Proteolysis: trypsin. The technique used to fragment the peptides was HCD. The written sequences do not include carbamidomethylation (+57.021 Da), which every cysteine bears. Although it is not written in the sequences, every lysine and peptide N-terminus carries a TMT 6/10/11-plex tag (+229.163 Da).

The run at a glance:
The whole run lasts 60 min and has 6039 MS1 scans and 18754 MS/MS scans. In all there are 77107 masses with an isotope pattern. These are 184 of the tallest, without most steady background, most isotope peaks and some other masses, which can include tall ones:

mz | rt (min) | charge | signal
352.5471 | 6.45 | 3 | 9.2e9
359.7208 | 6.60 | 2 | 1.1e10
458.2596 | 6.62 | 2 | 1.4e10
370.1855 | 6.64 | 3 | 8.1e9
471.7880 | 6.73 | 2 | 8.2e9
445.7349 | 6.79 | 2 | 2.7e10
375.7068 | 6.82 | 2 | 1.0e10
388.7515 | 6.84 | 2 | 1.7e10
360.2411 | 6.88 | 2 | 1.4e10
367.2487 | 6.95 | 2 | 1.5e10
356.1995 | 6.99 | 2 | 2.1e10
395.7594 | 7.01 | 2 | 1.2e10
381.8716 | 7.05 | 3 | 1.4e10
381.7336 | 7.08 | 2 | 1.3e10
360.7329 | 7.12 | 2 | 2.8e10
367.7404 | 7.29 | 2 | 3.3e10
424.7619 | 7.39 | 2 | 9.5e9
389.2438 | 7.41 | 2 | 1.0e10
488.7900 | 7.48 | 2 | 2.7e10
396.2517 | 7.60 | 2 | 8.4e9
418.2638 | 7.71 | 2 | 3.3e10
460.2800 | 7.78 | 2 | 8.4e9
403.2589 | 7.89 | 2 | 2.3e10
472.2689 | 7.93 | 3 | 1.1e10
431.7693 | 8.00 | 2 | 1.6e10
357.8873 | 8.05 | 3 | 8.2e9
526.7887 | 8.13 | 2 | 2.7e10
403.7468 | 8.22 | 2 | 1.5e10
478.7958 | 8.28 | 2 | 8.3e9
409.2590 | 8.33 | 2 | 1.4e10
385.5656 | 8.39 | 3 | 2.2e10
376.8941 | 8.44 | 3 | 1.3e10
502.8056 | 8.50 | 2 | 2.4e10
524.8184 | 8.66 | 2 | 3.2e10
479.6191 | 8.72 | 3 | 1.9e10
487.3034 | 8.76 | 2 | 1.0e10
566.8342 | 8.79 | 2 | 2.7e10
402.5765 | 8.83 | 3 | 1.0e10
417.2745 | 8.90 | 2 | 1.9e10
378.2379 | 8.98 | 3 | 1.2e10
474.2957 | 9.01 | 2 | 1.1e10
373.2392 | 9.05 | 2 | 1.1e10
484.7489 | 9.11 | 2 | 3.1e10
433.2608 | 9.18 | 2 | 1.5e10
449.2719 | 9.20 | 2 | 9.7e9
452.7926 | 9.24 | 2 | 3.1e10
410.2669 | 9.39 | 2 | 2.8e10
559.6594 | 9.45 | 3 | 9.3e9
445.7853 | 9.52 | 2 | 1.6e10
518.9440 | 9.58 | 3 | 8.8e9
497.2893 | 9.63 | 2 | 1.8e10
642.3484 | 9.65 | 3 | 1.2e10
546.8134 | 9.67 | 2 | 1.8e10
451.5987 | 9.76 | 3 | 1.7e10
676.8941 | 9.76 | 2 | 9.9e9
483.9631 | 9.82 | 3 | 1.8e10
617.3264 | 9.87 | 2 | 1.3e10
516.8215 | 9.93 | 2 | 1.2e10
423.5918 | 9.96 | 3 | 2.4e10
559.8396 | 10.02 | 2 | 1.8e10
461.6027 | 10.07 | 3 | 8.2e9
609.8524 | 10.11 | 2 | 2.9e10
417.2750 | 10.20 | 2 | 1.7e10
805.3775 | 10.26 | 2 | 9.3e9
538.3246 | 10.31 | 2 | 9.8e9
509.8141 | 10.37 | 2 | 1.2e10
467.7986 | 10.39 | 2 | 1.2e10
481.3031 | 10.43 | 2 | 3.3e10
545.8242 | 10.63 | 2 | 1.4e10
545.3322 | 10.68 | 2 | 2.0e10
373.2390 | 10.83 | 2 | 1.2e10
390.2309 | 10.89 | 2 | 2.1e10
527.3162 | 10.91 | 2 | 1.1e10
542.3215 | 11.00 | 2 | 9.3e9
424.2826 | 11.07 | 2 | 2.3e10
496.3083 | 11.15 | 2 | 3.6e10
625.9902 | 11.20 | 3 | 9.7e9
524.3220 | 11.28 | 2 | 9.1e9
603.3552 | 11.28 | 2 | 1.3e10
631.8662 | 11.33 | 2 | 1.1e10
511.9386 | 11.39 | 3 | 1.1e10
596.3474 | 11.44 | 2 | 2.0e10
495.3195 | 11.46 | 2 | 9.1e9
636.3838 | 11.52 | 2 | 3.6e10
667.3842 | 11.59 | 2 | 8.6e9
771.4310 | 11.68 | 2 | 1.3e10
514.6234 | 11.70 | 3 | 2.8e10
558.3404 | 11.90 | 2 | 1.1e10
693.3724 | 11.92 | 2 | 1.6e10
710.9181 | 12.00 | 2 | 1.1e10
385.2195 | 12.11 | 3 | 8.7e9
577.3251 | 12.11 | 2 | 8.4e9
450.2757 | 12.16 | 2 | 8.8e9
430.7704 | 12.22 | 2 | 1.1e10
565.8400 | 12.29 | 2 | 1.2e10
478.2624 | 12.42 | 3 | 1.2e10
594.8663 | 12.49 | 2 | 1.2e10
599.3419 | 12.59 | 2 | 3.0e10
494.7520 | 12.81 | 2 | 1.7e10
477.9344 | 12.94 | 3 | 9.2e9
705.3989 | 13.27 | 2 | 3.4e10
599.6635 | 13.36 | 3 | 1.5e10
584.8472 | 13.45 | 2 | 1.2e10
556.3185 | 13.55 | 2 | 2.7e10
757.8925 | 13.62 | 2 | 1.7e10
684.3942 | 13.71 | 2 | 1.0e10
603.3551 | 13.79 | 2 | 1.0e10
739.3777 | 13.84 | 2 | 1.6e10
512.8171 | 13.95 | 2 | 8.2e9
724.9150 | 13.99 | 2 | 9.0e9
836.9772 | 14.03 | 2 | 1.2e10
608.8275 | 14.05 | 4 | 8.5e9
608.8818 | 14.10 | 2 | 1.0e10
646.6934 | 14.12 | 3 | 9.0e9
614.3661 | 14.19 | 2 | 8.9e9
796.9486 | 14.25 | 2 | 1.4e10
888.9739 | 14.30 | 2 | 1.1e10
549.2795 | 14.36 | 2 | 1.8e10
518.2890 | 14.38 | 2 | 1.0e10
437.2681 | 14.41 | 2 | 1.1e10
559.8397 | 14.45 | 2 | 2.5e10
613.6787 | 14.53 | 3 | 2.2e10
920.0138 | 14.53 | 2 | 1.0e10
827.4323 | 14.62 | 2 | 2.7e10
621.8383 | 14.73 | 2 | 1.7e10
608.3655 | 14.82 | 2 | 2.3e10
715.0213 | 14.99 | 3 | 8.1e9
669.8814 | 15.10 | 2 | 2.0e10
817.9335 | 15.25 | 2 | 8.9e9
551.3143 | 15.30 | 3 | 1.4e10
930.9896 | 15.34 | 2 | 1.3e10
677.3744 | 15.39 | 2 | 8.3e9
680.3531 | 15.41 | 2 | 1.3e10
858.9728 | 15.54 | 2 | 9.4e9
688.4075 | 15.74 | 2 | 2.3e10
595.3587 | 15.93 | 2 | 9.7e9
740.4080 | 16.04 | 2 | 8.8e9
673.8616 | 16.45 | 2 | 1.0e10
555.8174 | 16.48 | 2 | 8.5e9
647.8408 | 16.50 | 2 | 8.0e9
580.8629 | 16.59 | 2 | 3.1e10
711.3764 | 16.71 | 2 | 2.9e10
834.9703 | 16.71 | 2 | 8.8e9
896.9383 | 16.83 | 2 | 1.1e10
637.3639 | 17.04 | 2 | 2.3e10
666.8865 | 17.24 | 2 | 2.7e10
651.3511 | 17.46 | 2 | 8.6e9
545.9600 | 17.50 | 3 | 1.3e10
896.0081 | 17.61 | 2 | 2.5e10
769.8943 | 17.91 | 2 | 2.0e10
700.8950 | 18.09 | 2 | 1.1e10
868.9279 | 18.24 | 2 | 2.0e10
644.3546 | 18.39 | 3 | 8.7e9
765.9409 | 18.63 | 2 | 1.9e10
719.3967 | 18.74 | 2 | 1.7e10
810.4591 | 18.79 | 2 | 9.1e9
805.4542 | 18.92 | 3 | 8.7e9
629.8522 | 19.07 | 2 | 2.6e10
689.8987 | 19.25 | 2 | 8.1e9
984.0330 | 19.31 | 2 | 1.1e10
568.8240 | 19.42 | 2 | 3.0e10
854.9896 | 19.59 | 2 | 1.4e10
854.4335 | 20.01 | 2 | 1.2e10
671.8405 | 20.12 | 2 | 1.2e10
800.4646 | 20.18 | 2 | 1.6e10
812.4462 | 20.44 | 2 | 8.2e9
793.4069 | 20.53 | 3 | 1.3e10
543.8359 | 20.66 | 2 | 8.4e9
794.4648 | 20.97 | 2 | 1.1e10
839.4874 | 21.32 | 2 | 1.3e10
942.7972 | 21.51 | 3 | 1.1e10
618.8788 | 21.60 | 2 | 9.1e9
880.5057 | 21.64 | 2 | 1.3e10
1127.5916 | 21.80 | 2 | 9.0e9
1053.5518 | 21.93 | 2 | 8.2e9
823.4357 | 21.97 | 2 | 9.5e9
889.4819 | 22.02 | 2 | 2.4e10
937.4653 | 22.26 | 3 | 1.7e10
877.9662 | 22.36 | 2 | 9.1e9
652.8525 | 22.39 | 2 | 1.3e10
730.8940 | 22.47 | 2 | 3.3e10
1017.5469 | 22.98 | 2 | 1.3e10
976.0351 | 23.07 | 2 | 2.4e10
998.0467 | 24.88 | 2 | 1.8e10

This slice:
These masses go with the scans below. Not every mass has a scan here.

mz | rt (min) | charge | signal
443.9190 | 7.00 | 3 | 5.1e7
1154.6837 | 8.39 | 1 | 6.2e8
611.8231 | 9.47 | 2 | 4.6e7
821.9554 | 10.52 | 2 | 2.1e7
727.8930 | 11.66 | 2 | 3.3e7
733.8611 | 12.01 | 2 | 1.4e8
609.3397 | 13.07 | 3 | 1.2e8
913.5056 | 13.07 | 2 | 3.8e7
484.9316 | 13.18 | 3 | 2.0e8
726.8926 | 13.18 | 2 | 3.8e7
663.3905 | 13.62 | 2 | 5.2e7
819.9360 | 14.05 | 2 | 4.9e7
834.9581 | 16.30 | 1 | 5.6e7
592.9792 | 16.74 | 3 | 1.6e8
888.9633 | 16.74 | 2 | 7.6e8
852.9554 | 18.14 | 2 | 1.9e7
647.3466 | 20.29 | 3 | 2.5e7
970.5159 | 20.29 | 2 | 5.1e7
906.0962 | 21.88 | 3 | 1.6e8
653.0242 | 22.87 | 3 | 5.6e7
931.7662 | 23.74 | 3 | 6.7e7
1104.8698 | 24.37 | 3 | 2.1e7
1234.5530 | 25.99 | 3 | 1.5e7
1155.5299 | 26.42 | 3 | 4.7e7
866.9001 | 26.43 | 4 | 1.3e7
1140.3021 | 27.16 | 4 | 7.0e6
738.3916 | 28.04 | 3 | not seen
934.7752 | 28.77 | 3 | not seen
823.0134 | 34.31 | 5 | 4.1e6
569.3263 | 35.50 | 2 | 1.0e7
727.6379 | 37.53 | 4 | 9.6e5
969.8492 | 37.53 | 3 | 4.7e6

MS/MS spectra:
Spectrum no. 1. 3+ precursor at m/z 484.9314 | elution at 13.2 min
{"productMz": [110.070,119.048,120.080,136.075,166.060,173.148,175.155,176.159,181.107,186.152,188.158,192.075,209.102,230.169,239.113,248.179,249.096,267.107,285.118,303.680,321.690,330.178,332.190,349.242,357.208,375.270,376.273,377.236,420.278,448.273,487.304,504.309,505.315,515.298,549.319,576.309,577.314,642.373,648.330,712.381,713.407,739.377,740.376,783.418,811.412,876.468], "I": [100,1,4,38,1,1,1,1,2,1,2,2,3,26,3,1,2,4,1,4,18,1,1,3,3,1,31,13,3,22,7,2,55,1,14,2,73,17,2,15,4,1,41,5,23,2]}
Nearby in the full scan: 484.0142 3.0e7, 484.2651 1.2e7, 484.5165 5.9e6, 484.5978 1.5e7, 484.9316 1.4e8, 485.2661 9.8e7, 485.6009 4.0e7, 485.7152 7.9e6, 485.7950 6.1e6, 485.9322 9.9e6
Ion assignments: y1 +K at 376.273, y2 +E at 505.315, y3 +H at 642.373, y3 2+ at 321.690, y4 +A at 713.407, y4 2+ at 357.208, y5 +Y at 876.468, b1 +F at 377.236, b2 +A at 448.273, b3 +E at 577.314, b4 +Y at 740.376, b5 +A at 811.412, y2-H2O at 487.304, a1 at 349.242, a2 at 420.278, a3 at 549.319, a4 at 712.381, a5 at 783.418, int AH-CO at 181.107, int AH at 209.102, int HE-CO at 239.113, int HE-H2O at 249.096, int HE at 267.107, Imm-H at 110.070, Imm-F at 120.080, Imm-Y at 136.075, tag ion at 230.169
Hits:
1. FAEYAHEK (99%)

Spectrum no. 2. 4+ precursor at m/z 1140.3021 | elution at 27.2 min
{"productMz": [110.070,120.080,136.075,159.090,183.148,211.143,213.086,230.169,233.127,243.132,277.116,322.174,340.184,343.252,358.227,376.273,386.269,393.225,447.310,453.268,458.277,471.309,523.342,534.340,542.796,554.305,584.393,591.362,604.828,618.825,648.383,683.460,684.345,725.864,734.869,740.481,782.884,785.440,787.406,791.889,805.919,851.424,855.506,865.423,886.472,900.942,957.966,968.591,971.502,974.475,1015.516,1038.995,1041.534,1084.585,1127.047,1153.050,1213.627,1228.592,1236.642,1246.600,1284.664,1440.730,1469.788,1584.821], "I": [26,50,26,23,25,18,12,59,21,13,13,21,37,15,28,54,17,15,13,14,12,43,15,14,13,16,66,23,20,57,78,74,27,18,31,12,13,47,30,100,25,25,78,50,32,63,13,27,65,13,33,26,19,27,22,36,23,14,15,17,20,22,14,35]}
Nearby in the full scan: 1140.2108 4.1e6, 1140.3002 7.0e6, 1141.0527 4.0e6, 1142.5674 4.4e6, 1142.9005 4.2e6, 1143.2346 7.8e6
Ion assignments: y1 +K at 376.273, y2 +A at 447.310, y3 +S at 534.340, y4 +G at 591.362, y5 +G at 648.383, y6 +H at 785.440, y6 2+ at 393.225, y8 +GE at 971.502, y9 +L at 1084.585, y9 2+ at 542.796, y10 +E at 1213.627, y11 +A at 1284.664, y19 2+ at 1127.047, b1 +R at 386.269, b9 2+ at 554.305, b10 +E at 1236.642, b10 2+ at 618.825, b11 2+ +M at 684.345, b12 2+ +T at 734.869, b13 2+ +N at 791.889, b14 2+ +F at 865.423, b15 2+ +A at 900.942, b16 2+ +F at 974.475, b17 2+ +E at 1038.995, b19 2+ +LD at 1153.050, b12-H2O 2+ at 725.864, b13-H2O 2+ at 782.884, int PL-CO at 183.148, int PL at 211.143, int DP at 213.086, int EL at 243.132, int FE at 277.116, int PLE-H2O at 322.174, int PLE at 340.184, int PLEL at 453.268, Imm-H at 110.070, Imm-F at 120.080, tag ion at 230.169
Hits:
1. RPTPPASGNEMTNFAFELDPLELEEEEAELGEHGGSAK at M+1 (99%)

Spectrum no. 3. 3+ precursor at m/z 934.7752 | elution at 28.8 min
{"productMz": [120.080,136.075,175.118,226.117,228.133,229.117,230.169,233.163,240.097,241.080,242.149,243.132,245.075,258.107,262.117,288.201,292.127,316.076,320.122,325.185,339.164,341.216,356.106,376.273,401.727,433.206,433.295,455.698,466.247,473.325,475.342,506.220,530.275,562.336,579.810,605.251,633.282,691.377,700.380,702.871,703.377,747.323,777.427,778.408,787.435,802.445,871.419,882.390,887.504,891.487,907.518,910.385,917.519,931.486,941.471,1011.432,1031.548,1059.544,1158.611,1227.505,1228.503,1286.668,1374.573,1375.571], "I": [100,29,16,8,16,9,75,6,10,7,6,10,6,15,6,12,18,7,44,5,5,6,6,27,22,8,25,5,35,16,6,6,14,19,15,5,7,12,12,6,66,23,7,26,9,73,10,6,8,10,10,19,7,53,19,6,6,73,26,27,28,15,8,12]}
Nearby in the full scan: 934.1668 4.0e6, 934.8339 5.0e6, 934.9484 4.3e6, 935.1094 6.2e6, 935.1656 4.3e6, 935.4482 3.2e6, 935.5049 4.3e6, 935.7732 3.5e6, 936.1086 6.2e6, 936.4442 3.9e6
Ion assignments: y1 +K at 376.273, y2 +G at 433.295, y3 +E at 562.336, y4 +E at 691.377, y5 +S at 778.408, y6 +Y at 941.471, b3 +CNE at 633.282, b4 +N at 747.323, b5 +Y at 910.385, b6 +T at 1011.432, b8 +TD at 1227.505, b9 +F at 1374.573, a5 at 882.390, Imm-F at 120.080, Imm-Y at 136.075, tag ion at 230.169, b8 isotope at 1228.503, b9 isotope at 1375.571
Hits:
1. CNENYTTDFIFNLYSEEGK (99%)

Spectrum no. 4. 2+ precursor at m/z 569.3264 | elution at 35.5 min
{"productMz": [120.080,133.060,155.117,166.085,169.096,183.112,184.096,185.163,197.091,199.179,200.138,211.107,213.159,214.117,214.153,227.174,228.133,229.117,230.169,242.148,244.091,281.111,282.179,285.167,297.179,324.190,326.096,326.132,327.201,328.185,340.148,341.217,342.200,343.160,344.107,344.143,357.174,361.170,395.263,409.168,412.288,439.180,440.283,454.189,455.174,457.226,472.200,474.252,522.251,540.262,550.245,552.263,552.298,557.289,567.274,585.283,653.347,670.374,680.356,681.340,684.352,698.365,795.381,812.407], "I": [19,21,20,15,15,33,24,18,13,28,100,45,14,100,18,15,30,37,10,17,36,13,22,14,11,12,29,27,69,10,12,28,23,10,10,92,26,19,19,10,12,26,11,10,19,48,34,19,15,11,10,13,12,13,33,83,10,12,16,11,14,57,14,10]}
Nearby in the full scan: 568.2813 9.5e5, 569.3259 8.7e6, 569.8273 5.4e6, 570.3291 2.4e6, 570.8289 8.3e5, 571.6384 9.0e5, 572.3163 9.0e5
Ion assignments: nothing assigned
Hits: unidentified

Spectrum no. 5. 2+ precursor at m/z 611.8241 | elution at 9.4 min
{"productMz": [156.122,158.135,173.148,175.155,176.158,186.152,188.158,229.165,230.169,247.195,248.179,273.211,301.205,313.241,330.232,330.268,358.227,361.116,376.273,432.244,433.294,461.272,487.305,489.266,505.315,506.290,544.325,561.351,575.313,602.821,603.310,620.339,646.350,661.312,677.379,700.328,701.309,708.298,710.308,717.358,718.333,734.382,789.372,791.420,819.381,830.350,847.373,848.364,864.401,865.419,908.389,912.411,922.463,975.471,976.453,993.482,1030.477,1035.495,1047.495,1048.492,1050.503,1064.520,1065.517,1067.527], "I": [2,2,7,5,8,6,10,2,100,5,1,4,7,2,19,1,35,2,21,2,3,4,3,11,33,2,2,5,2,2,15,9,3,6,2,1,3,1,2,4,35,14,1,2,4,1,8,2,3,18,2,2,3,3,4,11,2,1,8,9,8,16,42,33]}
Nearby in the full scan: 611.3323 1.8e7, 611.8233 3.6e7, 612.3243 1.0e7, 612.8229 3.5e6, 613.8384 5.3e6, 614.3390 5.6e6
Ion assignments: y1 +K at 376.273, y2 +G at 433.294, b1 +A at 301.205, b2 +M at 432.244, b4 +ND at 661.312, b6 +Q[+0.9840]G at 847.373, y3-H2O at 544.325, b6-NH3 at 830.350, a1 at 273.211, a6 at 819.381, prec-H2O 2+ at 602.821, prec-NH3 2+ at 603.310, tag ion at 230.169
Hits:
1. AMNDQ[+0.9840]GK (50%)
2. AMN[+0.9840]DQGK (30%)
3. none of these (20%)

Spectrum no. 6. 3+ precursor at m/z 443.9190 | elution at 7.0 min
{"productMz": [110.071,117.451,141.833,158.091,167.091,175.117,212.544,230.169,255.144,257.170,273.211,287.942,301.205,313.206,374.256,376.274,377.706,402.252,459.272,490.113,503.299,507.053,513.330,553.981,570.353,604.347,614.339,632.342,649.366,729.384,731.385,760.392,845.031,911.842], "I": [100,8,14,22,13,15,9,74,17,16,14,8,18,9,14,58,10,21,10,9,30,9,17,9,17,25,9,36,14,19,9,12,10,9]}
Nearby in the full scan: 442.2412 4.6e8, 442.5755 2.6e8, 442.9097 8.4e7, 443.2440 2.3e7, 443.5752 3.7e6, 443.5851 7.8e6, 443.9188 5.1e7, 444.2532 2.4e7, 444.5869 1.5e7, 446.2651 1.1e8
Ion assignments: y1 +K at 376.274, y2 +H at 513.330, y2 2+ at 257.170, y3 +G at 570.353, b1 +A at 301.205, b2 +T at 402.252, b3 +T at 503.299, b4 +E at 632.342, b5 +Q at 760.392, a1 at 273.211, a2 at 374.256, a4 at 604.347, Imm-H at 110.071, tag ion at 230.169
Hits:
1. ATTEQGHK (99%)

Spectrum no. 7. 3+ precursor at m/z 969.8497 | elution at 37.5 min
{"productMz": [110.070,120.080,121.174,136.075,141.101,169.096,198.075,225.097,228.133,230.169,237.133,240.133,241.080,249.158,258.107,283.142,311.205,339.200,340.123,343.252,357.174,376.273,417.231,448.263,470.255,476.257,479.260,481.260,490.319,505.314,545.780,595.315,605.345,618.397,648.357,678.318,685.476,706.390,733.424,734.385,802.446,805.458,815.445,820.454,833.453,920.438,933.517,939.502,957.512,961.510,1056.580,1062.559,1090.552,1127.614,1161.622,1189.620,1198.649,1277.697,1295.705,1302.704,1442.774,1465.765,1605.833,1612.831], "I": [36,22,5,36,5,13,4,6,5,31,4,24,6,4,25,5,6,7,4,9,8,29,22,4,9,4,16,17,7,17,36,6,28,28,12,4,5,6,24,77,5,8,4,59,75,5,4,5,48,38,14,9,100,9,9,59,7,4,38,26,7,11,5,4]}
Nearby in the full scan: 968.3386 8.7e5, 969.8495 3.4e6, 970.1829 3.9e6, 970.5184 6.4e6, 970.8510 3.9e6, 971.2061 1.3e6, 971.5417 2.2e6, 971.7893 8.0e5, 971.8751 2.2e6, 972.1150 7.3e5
Ion assignments: y1 +K at 376.273, y2 +E at 505.314, y3 +L at 618.397, y4 +D at 733.424, y5 +S at 820.454, y6 +H at 957.512, y6 2+ at 479.260, y7 +V at 1056.580, y8 +A at 1127.614, y9 +A at 1198.649, y10 +P at 1295.705, y10 2+ at 648.357, y11 +F at 1442.774, y12 +Y at 1605.833, b1 +L at 343.252, b2 +F at 490.319, b3 +D at 605.345, b4 +E at 734.385, b5 +V at 833.453, b6 +Q at 961.510, b7 +E at 1090.552, b8 +V at 1189.620, b9 +I at 1302.704, b10 +Y at 1465.765, b11 +F at 1612.831, y5-H2O at 802.446, y6-H2O at 939.502, y6-H2O 2+ at 470.255, y10-H2O at 1277.697, b5-H2O at 815.445, a4 at 706.390, a5 at 805.458, a6 at 933.517, a7 at 1062.559, a8 at 1161.622, int PA-CO at 141.101, int PA at 169.096, int HS at 225.097, int VQ at 228.133, int VH at 237.133, int PAA at 240.133, int QE at 258.107, int PAAV at 339.200, int HSD at 340.123, int EVQ at 357.174, int PAAVH at 476.257, Imm-H at 110.070, Imm-F at 120.080, Imm-Y at 136.075, tag ion at 230.169
Hits:
1. LFDEVQEVIYFPAAVHSDLEK (99%)

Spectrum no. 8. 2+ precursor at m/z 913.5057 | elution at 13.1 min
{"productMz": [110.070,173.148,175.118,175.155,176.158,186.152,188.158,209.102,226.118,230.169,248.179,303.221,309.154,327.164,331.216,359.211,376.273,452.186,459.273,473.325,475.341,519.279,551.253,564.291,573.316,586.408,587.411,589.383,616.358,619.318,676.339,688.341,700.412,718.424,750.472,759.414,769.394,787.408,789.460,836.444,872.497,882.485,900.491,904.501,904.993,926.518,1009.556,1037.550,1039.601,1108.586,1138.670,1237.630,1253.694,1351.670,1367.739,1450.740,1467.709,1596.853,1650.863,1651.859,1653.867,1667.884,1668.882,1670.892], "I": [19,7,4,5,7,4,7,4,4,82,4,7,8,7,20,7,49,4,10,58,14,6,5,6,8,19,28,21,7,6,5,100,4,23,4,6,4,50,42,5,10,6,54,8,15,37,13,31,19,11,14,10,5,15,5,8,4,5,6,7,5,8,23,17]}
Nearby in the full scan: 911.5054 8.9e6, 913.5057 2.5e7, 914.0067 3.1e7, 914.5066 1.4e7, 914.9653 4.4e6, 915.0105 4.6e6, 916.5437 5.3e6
Ion assignments: y1 +K at 376.273, y2 +V at 475.341, y3 +N at 589.383, y4 +E at 718.424, y5 +A at 789.460, y6 +H at 926.518, y7 +L at 1039.601, y8 +V at 1138.670, y9 +D at 1253.694, y10 +N at 1367.739, b1 +T at 331.216, b2 +Q at 459.273, b3 +N at 573.316, b4 +D at 688.341, b5 +V at 787.408, b6 +L at 900.491, b7 +H at 1037.550, b7 2+ at 519.279, b8 +A at 1108.586, b9 +E at 1237.630, b9 2+ at 619.318, b10 +N at 1351.670, b10 2+ at 676.339, b11 +V at 1450.740, y4-H2O at 700.412, b5-H2O at 769.394, b6-H2O at 882.485, a1 at 303.221, a5 at 759.414, a6 at 872.497, a7 at 1009.556, prec-H2O 2+ at 904.501, prec-NH3 2+ at 904.993, int HA at 209.102, int HAEN at 452.186, Imm-H at 110.070, tag ion at 230.169
Hits:
1. TQNDVLHAENVK (99%)

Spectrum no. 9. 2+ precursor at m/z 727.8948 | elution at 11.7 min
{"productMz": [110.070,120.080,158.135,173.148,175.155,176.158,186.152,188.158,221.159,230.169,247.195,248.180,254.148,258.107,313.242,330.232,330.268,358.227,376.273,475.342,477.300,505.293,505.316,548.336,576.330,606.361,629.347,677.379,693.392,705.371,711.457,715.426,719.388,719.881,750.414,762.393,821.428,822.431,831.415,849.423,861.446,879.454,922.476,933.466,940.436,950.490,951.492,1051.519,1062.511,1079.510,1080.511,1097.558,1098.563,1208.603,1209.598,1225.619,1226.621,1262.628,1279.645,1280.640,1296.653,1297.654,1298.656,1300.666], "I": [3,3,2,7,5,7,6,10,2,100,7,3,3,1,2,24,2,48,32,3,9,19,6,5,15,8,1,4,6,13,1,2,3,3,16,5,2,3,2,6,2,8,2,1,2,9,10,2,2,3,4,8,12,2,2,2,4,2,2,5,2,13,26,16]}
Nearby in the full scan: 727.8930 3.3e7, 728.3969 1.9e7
Ion assignments: y1 +K at 376.273, y2 +E at 505.316, y3 +T at 606.361, y4 +S at 693.392, y5 +G at 750.414, y6 +E at 879.454, y7 +A at 950.490, y8 +F at 1097.558, b1 +Q at 358.227, b2 +F at 505.293, b3 +A at 576.330, b4 +E at 705.371, b5 +G at 762.393, b6 +S at 849.423, b8 +TE at 1079.510, y6-H2O at 861.446, y7-NH3 at 933.466, b6-H2O at 831.415, a1 at 330.232, a2 at 477.300, a3 at 548.336, a4 at 677.379, a6 at 821.428, a8 at 1051.519, int AEG at 258.107, Imm-F at 120.080, tag ion at 230.169, y7 isotope at 951.492
Hits:
1. QFAEGSTEK (99%)

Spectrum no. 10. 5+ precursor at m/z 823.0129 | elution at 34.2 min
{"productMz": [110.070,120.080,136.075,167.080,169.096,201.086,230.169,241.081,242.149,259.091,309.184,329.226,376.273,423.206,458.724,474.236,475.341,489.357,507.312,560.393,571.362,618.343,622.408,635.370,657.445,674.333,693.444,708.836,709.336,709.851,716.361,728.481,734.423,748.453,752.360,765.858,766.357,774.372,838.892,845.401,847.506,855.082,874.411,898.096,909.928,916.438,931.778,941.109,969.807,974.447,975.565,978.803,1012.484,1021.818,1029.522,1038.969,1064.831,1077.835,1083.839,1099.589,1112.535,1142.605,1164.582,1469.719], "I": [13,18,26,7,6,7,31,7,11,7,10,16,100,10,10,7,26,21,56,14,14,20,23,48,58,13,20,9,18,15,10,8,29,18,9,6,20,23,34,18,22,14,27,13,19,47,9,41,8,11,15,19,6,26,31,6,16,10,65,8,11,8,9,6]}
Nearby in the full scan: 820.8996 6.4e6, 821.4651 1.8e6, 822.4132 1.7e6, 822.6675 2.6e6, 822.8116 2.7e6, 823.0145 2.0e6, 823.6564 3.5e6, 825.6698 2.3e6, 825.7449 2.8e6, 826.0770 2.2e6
Ion assignments: y1 +K at 376.273, y2 +M at 507.312, y3 +Q at 635.370, y4 +L at 748.453, b2 +ED at 474.236, b7 2+ at 674.333, b8 2+ +A at 709.851, b9 2+ +E at 774.372, b10 2+ +E at 838.892, b11 2+ +A at 874.411, b12 2+ +A at 909.928, b13 2+ +E at 974.447, b14 2+ +E at 1038.969, b16 3+ +EK at 855.082, b17 3+ +E at 898.096, b18 3+ +E at 941.109, b19 3+ +L at 978.803, b20 3+ +E at 1021.818, b21 3+ +E at 1064.831, b22 3+ +G at 1083.839, y3-NH3 at 618.343, b9-NH3 2+ at 765.858, int EA at 201.086, int EE-H2O at 241.081, int LQ at 242.149, int EE at 259.091, tag ion at 230.169, b9-NH3 2+ isotope at 766.357
Hits:
1. EDEEKEEAEEAAEEEKEELEEGLLQMK at M+1 (99%)

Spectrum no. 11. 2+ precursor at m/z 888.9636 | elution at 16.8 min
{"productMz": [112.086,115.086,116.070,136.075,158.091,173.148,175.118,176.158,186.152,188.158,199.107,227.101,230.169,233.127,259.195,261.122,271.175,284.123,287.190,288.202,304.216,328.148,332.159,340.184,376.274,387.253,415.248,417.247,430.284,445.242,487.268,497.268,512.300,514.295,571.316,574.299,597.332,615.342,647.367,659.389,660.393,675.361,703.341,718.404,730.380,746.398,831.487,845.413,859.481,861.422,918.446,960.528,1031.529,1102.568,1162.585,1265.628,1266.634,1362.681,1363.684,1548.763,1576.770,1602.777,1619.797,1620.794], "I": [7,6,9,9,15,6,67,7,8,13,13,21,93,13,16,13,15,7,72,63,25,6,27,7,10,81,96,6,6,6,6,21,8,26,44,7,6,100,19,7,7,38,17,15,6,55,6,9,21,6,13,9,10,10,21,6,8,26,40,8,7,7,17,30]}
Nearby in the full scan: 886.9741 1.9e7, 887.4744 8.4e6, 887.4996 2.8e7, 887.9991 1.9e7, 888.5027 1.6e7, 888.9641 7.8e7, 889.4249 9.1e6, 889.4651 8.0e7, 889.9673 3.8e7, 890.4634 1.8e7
Ion assignments: y1 +R at 175.118, y2 +L at 288.202, y3 +E at 417.247, y4 +P at 514.295, y5 +T at 615.342, y8 +TSD at 918.446, y9 +I at 1031.529, y10 +A at 1102.568, y11 +Y at 1265.628, y12 +P at 1362.681, b1 +G at 287.190, b2 +Q at 415.248, b3 +P at 512.300, b4 +Y at 675.361, b5 +A at 746.398, b6 +I at 859.481, b7 +T at 960.528, b9 +SD at 1162.585, y1-NH3 at 158.091, y2-NH3 at 271.175, y4-NH3 at 497.268, y5-H2O at 597.332, a1 at 259.195, a2 at 387.253, a4 at 647.367, a5 at 718.404, a6 at 831.487, int TP at 199.107, int PE at 227.101, int PY-CO at 233.127, int PY at 261.122, int TPE at 328.148, int PYA at 332.159, int PEL at 340.184, int PYAI at 445.242, Imm-R-NH3 at 112.086, Imm-Y at 136.075, tag ion at 230.169, y11 isotope at 1266.634, y12 isotope at 1363.684
Hits:
1. GQPYAITSDTPELR (99%)

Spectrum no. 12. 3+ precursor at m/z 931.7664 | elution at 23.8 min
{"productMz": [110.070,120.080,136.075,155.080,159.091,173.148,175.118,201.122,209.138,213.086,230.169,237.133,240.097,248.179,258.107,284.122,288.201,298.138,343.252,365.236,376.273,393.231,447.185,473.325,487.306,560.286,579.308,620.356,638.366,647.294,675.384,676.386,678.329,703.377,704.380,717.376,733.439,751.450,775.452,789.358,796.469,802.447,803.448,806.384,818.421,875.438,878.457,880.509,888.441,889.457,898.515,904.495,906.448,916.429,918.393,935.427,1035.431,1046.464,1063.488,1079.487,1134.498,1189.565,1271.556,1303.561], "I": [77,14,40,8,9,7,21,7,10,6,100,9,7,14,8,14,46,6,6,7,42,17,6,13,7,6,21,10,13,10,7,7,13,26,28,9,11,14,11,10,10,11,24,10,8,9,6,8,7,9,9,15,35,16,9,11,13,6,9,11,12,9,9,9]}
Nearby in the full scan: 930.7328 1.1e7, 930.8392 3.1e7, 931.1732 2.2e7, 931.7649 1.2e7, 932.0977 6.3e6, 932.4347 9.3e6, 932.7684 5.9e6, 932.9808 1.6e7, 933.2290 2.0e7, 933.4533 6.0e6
Ion assignments: y1 +R at 175.118, y2 +I at 288.201, y5 +DED at 647.294, y8 +ICD at 1035.431, y9 +V at 1134.498, y10 +H at 1271.556, b1 +Y at 393.231, b2 +W at 579.308, b5 +PTE at 906.448, b8 +PGE at 1189.565, b5-H2O at 888.441, a1 at 365.236, a5 at 878.457, int EPG at 284.122, int PGEY at 447.185, Imm-H at 110.070, Imm-Y at 136.075, Imm-W at 159.091, tag ion at 230.169
Hits:
1. YWPTEPGEYAVHVICDDEDIR (99%)

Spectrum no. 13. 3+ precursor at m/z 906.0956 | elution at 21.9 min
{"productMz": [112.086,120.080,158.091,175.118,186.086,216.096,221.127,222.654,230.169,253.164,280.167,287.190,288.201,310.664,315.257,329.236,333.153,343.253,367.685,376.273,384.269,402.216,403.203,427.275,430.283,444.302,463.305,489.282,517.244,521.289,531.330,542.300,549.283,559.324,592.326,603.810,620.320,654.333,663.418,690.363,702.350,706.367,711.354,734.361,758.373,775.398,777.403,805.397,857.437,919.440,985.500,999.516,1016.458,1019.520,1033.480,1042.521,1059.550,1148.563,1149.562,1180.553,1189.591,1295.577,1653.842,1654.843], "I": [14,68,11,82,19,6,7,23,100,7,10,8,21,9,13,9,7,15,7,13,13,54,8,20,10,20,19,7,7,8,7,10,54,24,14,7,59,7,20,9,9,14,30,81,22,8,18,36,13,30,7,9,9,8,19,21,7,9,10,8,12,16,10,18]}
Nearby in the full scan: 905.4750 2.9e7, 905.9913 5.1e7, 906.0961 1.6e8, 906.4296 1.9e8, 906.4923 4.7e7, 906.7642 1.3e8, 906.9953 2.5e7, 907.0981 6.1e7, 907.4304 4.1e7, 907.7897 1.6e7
Ion assignments: y1 +R at 175.118, y3 +LR at 444.302, y3 2+ at 222.654, y4 +D at 559.324, y4 2+ at 280.167, y6 +SE at 775.398, y9 +GQV at 1059.550, y10 2+ +F at 603.810, y11 2+ +T at 654.333, y12 2+ +N at 711.354, b1 +G at 287.190, b2 +D at 402.216, b3 +F at 549.283, b4 +A at 620.320, b5 +N at 734.361, b6 +A at 805.397, b7 +N at 919.440, b8 +N at 1033.480, b9 +F at 1180.553, b10 +D at 1295.577, y1-NH3 at 158.091, y3-NH3 at 427.275, y4-NH3 at 542.300, y6-NH3 at 758.373, y7-NH3 at 857.437, y8-NH3 at 985.500, y9-NH3 at 1042.521, y10-NH3 at 1189.591, y12-H2O 2+ at 702.350, b8-NH3 at 1016.458, a3 at 521.289, a4 at 592.326, a5 at 706.367, a6 at 777.403, int AN at 186.086, int NT at 216.096, int FAN at 333.153, Imm-R-NH3 at 112.086, Imm-F at 120.080, tag ion at 230.169
Hits:
1. GDFANANNFDNTFGQVSEDLRR (99%)

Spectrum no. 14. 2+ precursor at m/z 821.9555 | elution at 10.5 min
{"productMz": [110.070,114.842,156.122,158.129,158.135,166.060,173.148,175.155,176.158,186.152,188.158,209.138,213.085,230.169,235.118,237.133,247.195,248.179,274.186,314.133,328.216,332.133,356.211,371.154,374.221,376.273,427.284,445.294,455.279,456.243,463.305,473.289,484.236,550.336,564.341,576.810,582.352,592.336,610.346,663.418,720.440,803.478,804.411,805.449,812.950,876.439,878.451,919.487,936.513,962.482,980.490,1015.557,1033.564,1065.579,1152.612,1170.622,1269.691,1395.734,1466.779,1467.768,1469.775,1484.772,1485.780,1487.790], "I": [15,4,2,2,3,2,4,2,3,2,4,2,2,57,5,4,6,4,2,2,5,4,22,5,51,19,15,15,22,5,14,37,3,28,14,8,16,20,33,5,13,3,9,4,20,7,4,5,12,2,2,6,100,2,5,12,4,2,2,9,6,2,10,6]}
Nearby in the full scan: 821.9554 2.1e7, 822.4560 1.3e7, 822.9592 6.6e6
Ion assignments: nothing assigned
Hits: no confident match

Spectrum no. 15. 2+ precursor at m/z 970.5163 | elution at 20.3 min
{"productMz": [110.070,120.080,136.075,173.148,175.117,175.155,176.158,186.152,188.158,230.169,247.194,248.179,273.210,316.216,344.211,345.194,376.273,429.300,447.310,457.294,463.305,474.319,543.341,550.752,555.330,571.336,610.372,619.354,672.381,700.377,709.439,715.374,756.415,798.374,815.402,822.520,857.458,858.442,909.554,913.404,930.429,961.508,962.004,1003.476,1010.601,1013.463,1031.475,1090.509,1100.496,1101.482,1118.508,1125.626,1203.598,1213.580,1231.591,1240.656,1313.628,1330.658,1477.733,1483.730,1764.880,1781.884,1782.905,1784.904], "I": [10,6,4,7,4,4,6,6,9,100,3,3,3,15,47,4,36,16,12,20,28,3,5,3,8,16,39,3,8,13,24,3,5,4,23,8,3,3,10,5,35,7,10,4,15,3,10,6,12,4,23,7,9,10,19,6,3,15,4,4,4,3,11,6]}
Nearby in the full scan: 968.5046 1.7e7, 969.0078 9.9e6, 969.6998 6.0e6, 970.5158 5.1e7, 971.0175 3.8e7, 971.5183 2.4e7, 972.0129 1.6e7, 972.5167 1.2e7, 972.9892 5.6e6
Ion assignments: y1 +K at 376.273, y2 +S at 463.305, y3 +F at 610.372, y4 +V at 709.439, y5 +L at 822.520, y6 +S at 909.554, y7 +T at 1010.601, y8 +D at 1125.626, y9 +D at 1240.656, y11 +NE at 1483.730, b1 +N at 344.211, b2 +L at 457.294, b3 +N at 571.336, b4 +E at 700.377, b5 +D at 815.402, b6 +D at 930.429, b7 +T at 1031.475, b8 +S at 1118.508, b9 +L at 1231.591, b10 +V at 1330.658, b11 +F at 1477.733, b5-NH3 at 798.374, b6-NH3 at 913.404, b7-H2O at 1013.463, b8-H2O at 1100.496, b8-NH3 at 1101.482, b9-H2O at 1213.580, b10-NH3 at 1313.628, a1 at 316.216, a2 at 429.300, a3 at 543.341, a4 at 672.381, a7 at 1003.476, a8 at 1090.509, a9 at 1203.598, prec-H2O 2+ at 961.508, prec-NH3 2+ at 962.004, Imm-F at 120.080, tag ion at 230.169
Hits:
1. NLNEDDTSLVFSK (99%)

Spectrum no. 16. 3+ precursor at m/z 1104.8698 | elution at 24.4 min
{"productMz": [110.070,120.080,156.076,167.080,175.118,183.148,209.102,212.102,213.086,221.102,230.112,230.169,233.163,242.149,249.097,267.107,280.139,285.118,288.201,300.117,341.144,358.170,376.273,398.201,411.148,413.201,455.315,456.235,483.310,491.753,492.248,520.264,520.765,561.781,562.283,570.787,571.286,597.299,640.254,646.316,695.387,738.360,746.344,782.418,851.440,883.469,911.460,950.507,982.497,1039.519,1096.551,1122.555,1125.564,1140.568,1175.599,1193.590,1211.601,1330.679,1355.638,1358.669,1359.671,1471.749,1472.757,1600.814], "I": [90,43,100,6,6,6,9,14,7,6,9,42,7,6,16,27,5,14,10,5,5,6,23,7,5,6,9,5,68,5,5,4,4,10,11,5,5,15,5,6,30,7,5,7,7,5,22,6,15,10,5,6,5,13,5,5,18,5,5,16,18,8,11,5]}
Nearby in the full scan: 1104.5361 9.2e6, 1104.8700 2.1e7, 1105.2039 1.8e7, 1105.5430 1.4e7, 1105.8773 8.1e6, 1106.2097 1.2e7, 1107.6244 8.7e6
Ion assignments: nothing assigned
Hits: unidentified

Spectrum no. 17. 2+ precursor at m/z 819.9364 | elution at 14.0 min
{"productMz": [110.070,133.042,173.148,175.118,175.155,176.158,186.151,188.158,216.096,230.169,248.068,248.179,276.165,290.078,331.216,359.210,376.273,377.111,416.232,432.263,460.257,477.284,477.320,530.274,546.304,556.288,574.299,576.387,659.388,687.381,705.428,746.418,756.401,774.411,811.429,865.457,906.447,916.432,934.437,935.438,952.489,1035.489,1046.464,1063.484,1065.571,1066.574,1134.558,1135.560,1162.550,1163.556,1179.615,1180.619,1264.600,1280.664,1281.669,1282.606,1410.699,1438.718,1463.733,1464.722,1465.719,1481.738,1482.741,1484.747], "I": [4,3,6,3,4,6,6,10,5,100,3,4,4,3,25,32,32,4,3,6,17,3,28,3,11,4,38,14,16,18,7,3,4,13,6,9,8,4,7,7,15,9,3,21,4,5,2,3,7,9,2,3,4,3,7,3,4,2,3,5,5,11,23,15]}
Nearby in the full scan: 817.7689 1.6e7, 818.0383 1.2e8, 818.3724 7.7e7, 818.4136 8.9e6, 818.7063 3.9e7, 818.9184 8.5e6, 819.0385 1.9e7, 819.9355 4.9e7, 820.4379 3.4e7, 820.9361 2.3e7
Ion assignments: y1 +K at 376.273, y2 +T at 477.320, y3 +V at 576.387, y4 +E at 705.428, y5 +C at 865.457, y6 +S at 952.489, y7 +L at 1065.571, y8 +N at 1179.615, y9 +T at 1280.664, b1 +E at 359.210, b2 +T at 460.257, b3 +N at 574.299, b4 +L at 687.381, b5 +S at 774.411, b6 +C at 934.437, b7 +E at 1063.484, b8 +V at 1162.550, b3-H2O at 556.288, b5-H2O at 756.401, b6-H2O at 916.432, b7-NH3 at 1046.464, a1 at 331.216, a2 at 432.263, a3 at 546.304, a4 at 659.388, a5 at 746.418, a6 at 906.447, a7 at 1035.489, a8 at 1134.558, prec-NH3 2+ at 811.429, int TN at 216.096, int SC at 248.068, int CE at 290.078, int SCE at 377.111, Imm-C(cam) at 133.042, tag ion at 230.169, b6 isotope at 935.438, y7 isotope at 1066.574, a8 isotope at 1135.560, b8 isotope at 1163.556, y8 isotope at 1180.619
Hits:
1. ETNLSCEVTK (99%)

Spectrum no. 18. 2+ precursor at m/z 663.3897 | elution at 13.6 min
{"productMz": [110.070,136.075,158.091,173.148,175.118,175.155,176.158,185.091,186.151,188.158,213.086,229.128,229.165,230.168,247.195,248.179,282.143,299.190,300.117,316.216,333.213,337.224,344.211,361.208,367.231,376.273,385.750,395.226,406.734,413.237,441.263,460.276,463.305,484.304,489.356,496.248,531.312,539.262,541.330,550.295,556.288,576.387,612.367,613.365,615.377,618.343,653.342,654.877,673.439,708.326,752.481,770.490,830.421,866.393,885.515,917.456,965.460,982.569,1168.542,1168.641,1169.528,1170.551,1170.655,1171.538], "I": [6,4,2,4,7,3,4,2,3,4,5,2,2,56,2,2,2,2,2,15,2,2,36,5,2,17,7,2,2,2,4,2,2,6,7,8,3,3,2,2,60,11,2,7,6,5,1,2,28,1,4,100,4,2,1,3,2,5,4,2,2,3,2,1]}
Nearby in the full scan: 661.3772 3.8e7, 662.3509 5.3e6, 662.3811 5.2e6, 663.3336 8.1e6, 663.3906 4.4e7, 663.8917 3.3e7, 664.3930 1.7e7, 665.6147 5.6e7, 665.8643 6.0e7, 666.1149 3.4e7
Ion assignments: y1 +K at 376.273, y2 +L at 489.356, y3 +S at 576.387, y4 +P at 673.439, y4 2+ at 337.224, y5 +P at 770.490, y5 2+ at 385.750, y6 +D at 885.515, y7 +P at 982.569, b1 +N at 344.211, b2 +P at 441.263, b3 +D at 556.288, b4 +P at 653.342, y5-H2O at 752.481, b3-NH3 at 539.262, a1 at 316.216, prec-NH3 2+ at 654.877, int PS at 185.091, int PD at 213.086, int PPS at 282.143, int PPSL at 395.226, tag ion at 230.168
Hits:
1. NPDPPSLK (99%)

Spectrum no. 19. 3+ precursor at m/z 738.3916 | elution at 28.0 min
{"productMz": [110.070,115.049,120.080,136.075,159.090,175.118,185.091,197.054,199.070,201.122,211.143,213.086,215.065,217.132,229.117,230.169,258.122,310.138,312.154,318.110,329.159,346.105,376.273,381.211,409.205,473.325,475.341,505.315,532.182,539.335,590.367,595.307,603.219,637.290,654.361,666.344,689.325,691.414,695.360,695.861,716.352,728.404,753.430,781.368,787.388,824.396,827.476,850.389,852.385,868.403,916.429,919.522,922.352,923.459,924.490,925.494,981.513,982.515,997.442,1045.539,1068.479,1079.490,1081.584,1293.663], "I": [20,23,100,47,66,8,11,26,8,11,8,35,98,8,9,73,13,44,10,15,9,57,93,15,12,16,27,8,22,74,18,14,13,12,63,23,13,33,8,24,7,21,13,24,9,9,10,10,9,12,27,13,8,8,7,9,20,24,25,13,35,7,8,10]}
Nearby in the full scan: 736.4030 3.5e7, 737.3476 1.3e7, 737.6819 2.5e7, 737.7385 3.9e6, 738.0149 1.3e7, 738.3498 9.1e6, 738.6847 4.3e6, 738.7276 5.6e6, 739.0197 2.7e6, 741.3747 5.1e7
Ion assignments: y1 +K at 376.273, y2 +V at 475.341, y3 +D at 590.367, y4 +T at 691.414, y6 +DI at 919.522, b3 +MSF at 595.307, b4 +A at 666.344, b5 +N[+0.9840] at 781.368, b6 +S at 868.403, b7 +E at 997.442, b8 +A at 1068.479, b6-H2O at 850.389, Imm-F at 120.080, tag ion at 230.169
Hits:
1. MSFAN[+0.9840]SEAILDITDVK (99%)

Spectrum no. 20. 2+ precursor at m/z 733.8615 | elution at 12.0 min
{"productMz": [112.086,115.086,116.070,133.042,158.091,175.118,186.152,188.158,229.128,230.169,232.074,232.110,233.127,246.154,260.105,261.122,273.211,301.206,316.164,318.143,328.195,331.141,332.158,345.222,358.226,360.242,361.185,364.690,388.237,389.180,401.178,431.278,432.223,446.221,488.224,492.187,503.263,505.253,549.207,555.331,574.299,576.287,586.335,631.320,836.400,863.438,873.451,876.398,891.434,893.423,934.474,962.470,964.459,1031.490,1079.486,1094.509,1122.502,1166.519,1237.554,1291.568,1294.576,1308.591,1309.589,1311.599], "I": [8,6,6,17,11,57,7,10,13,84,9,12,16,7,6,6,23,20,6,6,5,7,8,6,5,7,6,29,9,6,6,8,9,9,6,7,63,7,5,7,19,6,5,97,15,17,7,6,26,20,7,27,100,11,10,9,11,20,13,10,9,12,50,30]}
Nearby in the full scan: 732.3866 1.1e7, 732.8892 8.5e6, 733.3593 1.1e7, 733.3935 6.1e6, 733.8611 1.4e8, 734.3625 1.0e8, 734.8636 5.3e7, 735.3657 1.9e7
Ion assignments: y1 +R at 175.118, y2 +A at 246.154, y3 +V at 345.222, y4 +C at 505.253, y5 +A at 576.287, y7 +PY at 836.400, y8 +G at 893.423, y9 +A at 964.459, y10 +D at 1079.486, y11 +S at 1166.519, b1 +A at 301.206, b2 +S at 388.237, b3 +D at 503.263, b4 +A at 574.299, b5 +G at 631.320, b7 +PY at 891.434, b8 +A at 962.470, b9 +C at 1122.502, y1-NH3 at 158.091, y2-NH3 at 229.128, y3-NH3 at 328.195, y4-NH3 at 488.224, y8-NH3 at 876.398, a1 at 273.211, a2 at 360.242, a7 at 863.438, a8 at 934.474, a9 at 1094.509, int AC at 232.074, int CV-CO at 232.110, int PY-CO at 233.127, int CV at 260.105, int PY at 261.122, int GPY at 318.143, int ACV at 331.141, int PYA at 332.158, int AGPY at 389.180, int PYAC at 492.187, Imm-R-NH3 at 112.086, Imm-C(cam) at 133.042, tag ion at 230.169
Hits:
1. ASDAGPYACVAR (99%)

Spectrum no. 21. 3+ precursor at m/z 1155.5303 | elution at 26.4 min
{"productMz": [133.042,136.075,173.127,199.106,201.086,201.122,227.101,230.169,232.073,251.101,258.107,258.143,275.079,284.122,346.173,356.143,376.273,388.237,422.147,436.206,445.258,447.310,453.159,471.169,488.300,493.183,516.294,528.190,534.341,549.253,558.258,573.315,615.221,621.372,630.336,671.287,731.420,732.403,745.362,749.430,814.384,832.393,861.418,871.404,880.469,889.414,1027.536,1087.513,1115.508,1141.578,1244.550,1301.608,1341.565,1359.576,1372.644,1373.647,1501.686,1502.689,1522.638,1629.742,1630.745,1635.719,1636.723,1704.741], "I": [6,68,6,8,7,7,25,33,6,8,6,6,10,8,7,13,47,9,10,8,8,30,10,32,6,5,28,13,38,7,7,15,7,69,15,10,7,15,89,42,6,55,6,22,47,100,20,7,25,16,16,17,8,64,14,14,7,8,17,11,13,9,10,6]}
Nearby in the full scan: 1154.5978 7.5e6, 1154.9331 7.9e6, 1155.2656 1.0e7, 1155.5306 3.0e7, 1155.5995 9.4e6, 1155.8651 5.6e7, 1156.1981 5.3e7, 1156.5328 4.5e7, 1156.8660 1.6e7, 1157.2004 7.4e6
Ion assignments: y1 +K at 376.273, y2 +A at 447.310, y3 +S at 534.341, y4 +S at 621.372, y5 +Q at 749.430, y6 +M at 880.469, y7 +F at 1027.536, y8 +N at 1141.578, y9 +C at 1301.608, y10 +A at 1372.644, y11 +E at 1501.686, y13 +GA at 1629.742, b2 +GT at 388.237, b3 +G at 445.258, b4 +A at 516.294, b5 +G at 573.315, b6 +G at 630.336, b7 +D at 745.362, b8 +S at 832.393, b9 +G at 889.414, b11 +PE at 1115.508, b12 +E at 1244.550, b13 +D at 1359.576, b14 +Y at 1522.638, b15 +L at 1635.719, y5-H2O at 731.420, y5-NH3 at 732.403, b8-H2O at 814.384, b9-H2O at 871.404, b13-H2O at 1341.565, b16-H2O at 1704.741, a4 at 488.300, a9 at 861.418, a11 at 1087.513, int LS-CO at 173.127, int PE-CO at 199.106, int AE at 201.086, int LS at 201.122, int PE at 227.101, int AC at 232.073, int GAE at 258.107, int SLG at 258.143, int CN at 275.079, int GPE at 284.122, int PEE at 356.143, int CNF at 422.147, int PEED at 471.169, int ACNF at 493.183, Imm-C(cam) at 133.042, Imm-Y at 136.075, tag ion at 230.169, y10 isotope at 1373.647, y11 isotope at 1502.689, y13 isotope at 1630.745, b15 isotope at 1636.723
Hits:
1. GTGAGGDSGPEEDYLSLGAEACNFMQSSAK (99%)

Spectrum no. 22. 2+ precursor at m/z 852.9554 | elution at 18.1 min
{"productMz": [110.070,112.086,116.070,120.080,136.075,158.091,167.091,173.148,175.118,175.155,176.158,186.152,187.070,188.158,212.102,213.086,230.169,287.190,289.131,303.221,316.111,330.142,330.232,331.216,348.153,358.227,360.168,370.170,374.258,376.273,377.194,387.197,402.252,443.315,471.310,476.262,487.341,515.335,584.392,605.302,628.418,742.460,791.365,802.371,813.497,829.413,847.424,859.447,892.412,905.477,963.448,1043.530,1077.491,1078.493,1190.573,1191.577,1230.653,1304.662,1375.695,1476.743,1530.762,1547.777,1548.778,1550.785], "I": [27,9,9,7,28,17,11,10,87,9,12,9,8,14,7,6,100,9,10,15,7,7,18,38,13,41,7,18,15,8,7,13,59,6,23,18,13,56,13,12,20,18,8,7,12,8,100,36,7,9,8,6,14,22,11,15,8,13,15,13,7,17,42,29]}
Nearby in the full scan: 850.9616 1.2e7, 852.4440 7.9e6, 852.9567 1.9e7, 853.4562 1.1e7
Ion assignments: y1 +R at 175.118, y3 +AM at 377.194, y4 +V at 476.262, y5 +E at 605.302, y7 +GE at 791.365, y8 +T at 892.412, y9 +A at 963.448, y10 +N at 1077.491, y11 +I at 1190.573, b1 +T at 331.216, b2 +A at 402.252, b3 +L at 515.335, b4 +I at 628.418, b5 +N at 742.460, b6 +A at 813.497, y1-NH3 at 158.091, y2-NH3 at 289.131, y3-NH3 at 360.168, a1 at 303.221, a2 at 374.258, a3 at 487.341, int GEE at 316.111, Imm-R-NH3 at 112.086, tag ion at 230.169, y11 isotope at 1191.577
Hits:
1. TALINATGEEVAMR (99%)
Another precursor seems to contribute: QLICDPSYIPDR [z=2] - y3 at 387.197, b2 at 471.310, b3 at 584.392, y7 at 847.424, b5 at 859.447, b7 at 1043.530

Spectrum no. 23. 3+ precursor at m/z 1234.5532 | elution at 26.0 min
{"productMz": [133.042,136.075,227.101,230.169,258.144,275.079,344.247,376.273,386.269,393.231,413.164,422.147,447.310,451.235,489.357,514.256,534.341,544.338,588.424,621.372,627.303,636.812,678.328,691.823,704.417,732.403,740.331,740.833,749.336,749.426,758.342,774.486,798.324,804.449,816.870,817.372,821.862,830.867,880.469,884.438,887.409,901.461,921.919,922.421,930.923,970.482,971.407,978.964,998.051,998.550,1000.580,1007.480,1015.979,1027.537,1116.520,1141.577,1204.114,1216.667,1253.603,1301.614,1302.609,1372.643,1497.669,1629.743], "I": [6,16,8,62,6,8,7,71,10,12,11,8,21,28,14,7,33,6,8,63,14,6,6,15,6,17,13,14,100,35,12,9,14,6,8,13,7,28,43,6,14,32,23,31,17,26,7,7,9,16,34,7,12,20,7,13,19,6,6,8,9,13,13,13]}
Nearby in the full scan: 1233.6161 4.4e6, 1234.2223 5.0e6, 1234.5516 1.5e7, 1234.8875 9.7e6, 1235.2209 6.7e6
Ion assignments: nothing assigned
Hits: no confident match

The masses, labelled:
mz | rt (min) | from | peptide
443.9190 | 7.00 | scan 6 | ATTEQGHK
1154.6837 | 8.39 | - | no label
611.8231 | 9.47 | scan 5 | AMNDQ[+0.9840]GK (only a guess)
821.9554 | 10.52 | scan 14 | no label
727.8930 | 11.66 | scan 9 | QFAEGSTEK
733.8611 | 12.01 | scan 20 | ASDAGPYACVAR
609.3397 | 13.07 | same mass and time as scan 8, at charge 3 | TQNDVLHAENVK
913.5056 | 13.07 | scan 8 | TQNDVLHAENVK
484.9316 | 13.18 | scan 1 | FAEYAHEK
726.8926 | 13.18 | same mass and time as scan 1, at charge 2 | FAEYAHEK
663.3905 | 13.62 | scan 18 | NPDPPSLK
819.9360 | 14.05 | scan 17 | ETNLSCEVTK
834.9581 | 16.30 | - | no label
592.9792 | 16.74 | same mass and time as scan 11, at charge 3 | GQPYAITSDTPELR
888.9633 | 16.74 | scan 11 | GQPYAITSDTPELR
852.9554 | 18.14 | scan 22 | TALINATGEEVAMR
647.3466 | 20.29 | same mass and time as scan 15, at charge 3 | NLNEDDTSLVFSK
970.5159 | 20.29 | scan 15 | NLNEDDTSLVFSK
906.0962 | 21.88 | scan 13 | GDFANANNFDNTFGQVSEDLRR
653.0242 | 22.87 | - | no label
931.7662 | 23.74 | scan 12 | YWPTEPGEYAVHVICDDEDIR
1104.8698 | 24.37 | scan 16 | no label
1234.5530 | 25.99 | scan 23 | no label
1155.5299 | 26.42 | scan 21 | GTGAGGDSGPEEDYLSLGAEACNFMQSSAK
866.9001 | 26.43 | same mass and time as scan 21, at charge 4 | GTGAGGDSGPEEDYLSLGAEACNFMQSSAK
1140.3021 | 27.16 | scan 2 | RPTPPASGNEMTNFAFELDPLELEEEEAELGEHGGSAK at M+1
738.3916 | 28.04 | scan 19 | MSFAN[+0.9840]SEAILDITDVK
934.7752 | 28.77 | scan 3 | CNENYTTDFIFNLYSEEGK
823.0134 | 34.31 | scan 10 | EDEEKEEAEEAAEEEKEELEEGLLQMK at M+1
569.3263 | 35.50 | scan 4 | no label
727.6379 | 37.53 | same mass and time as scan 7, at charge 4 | LFDEVQEVIYFPAAVHSDLEK
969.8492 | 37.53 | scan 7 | LFDEVQEVIYFPAAVHSDLEK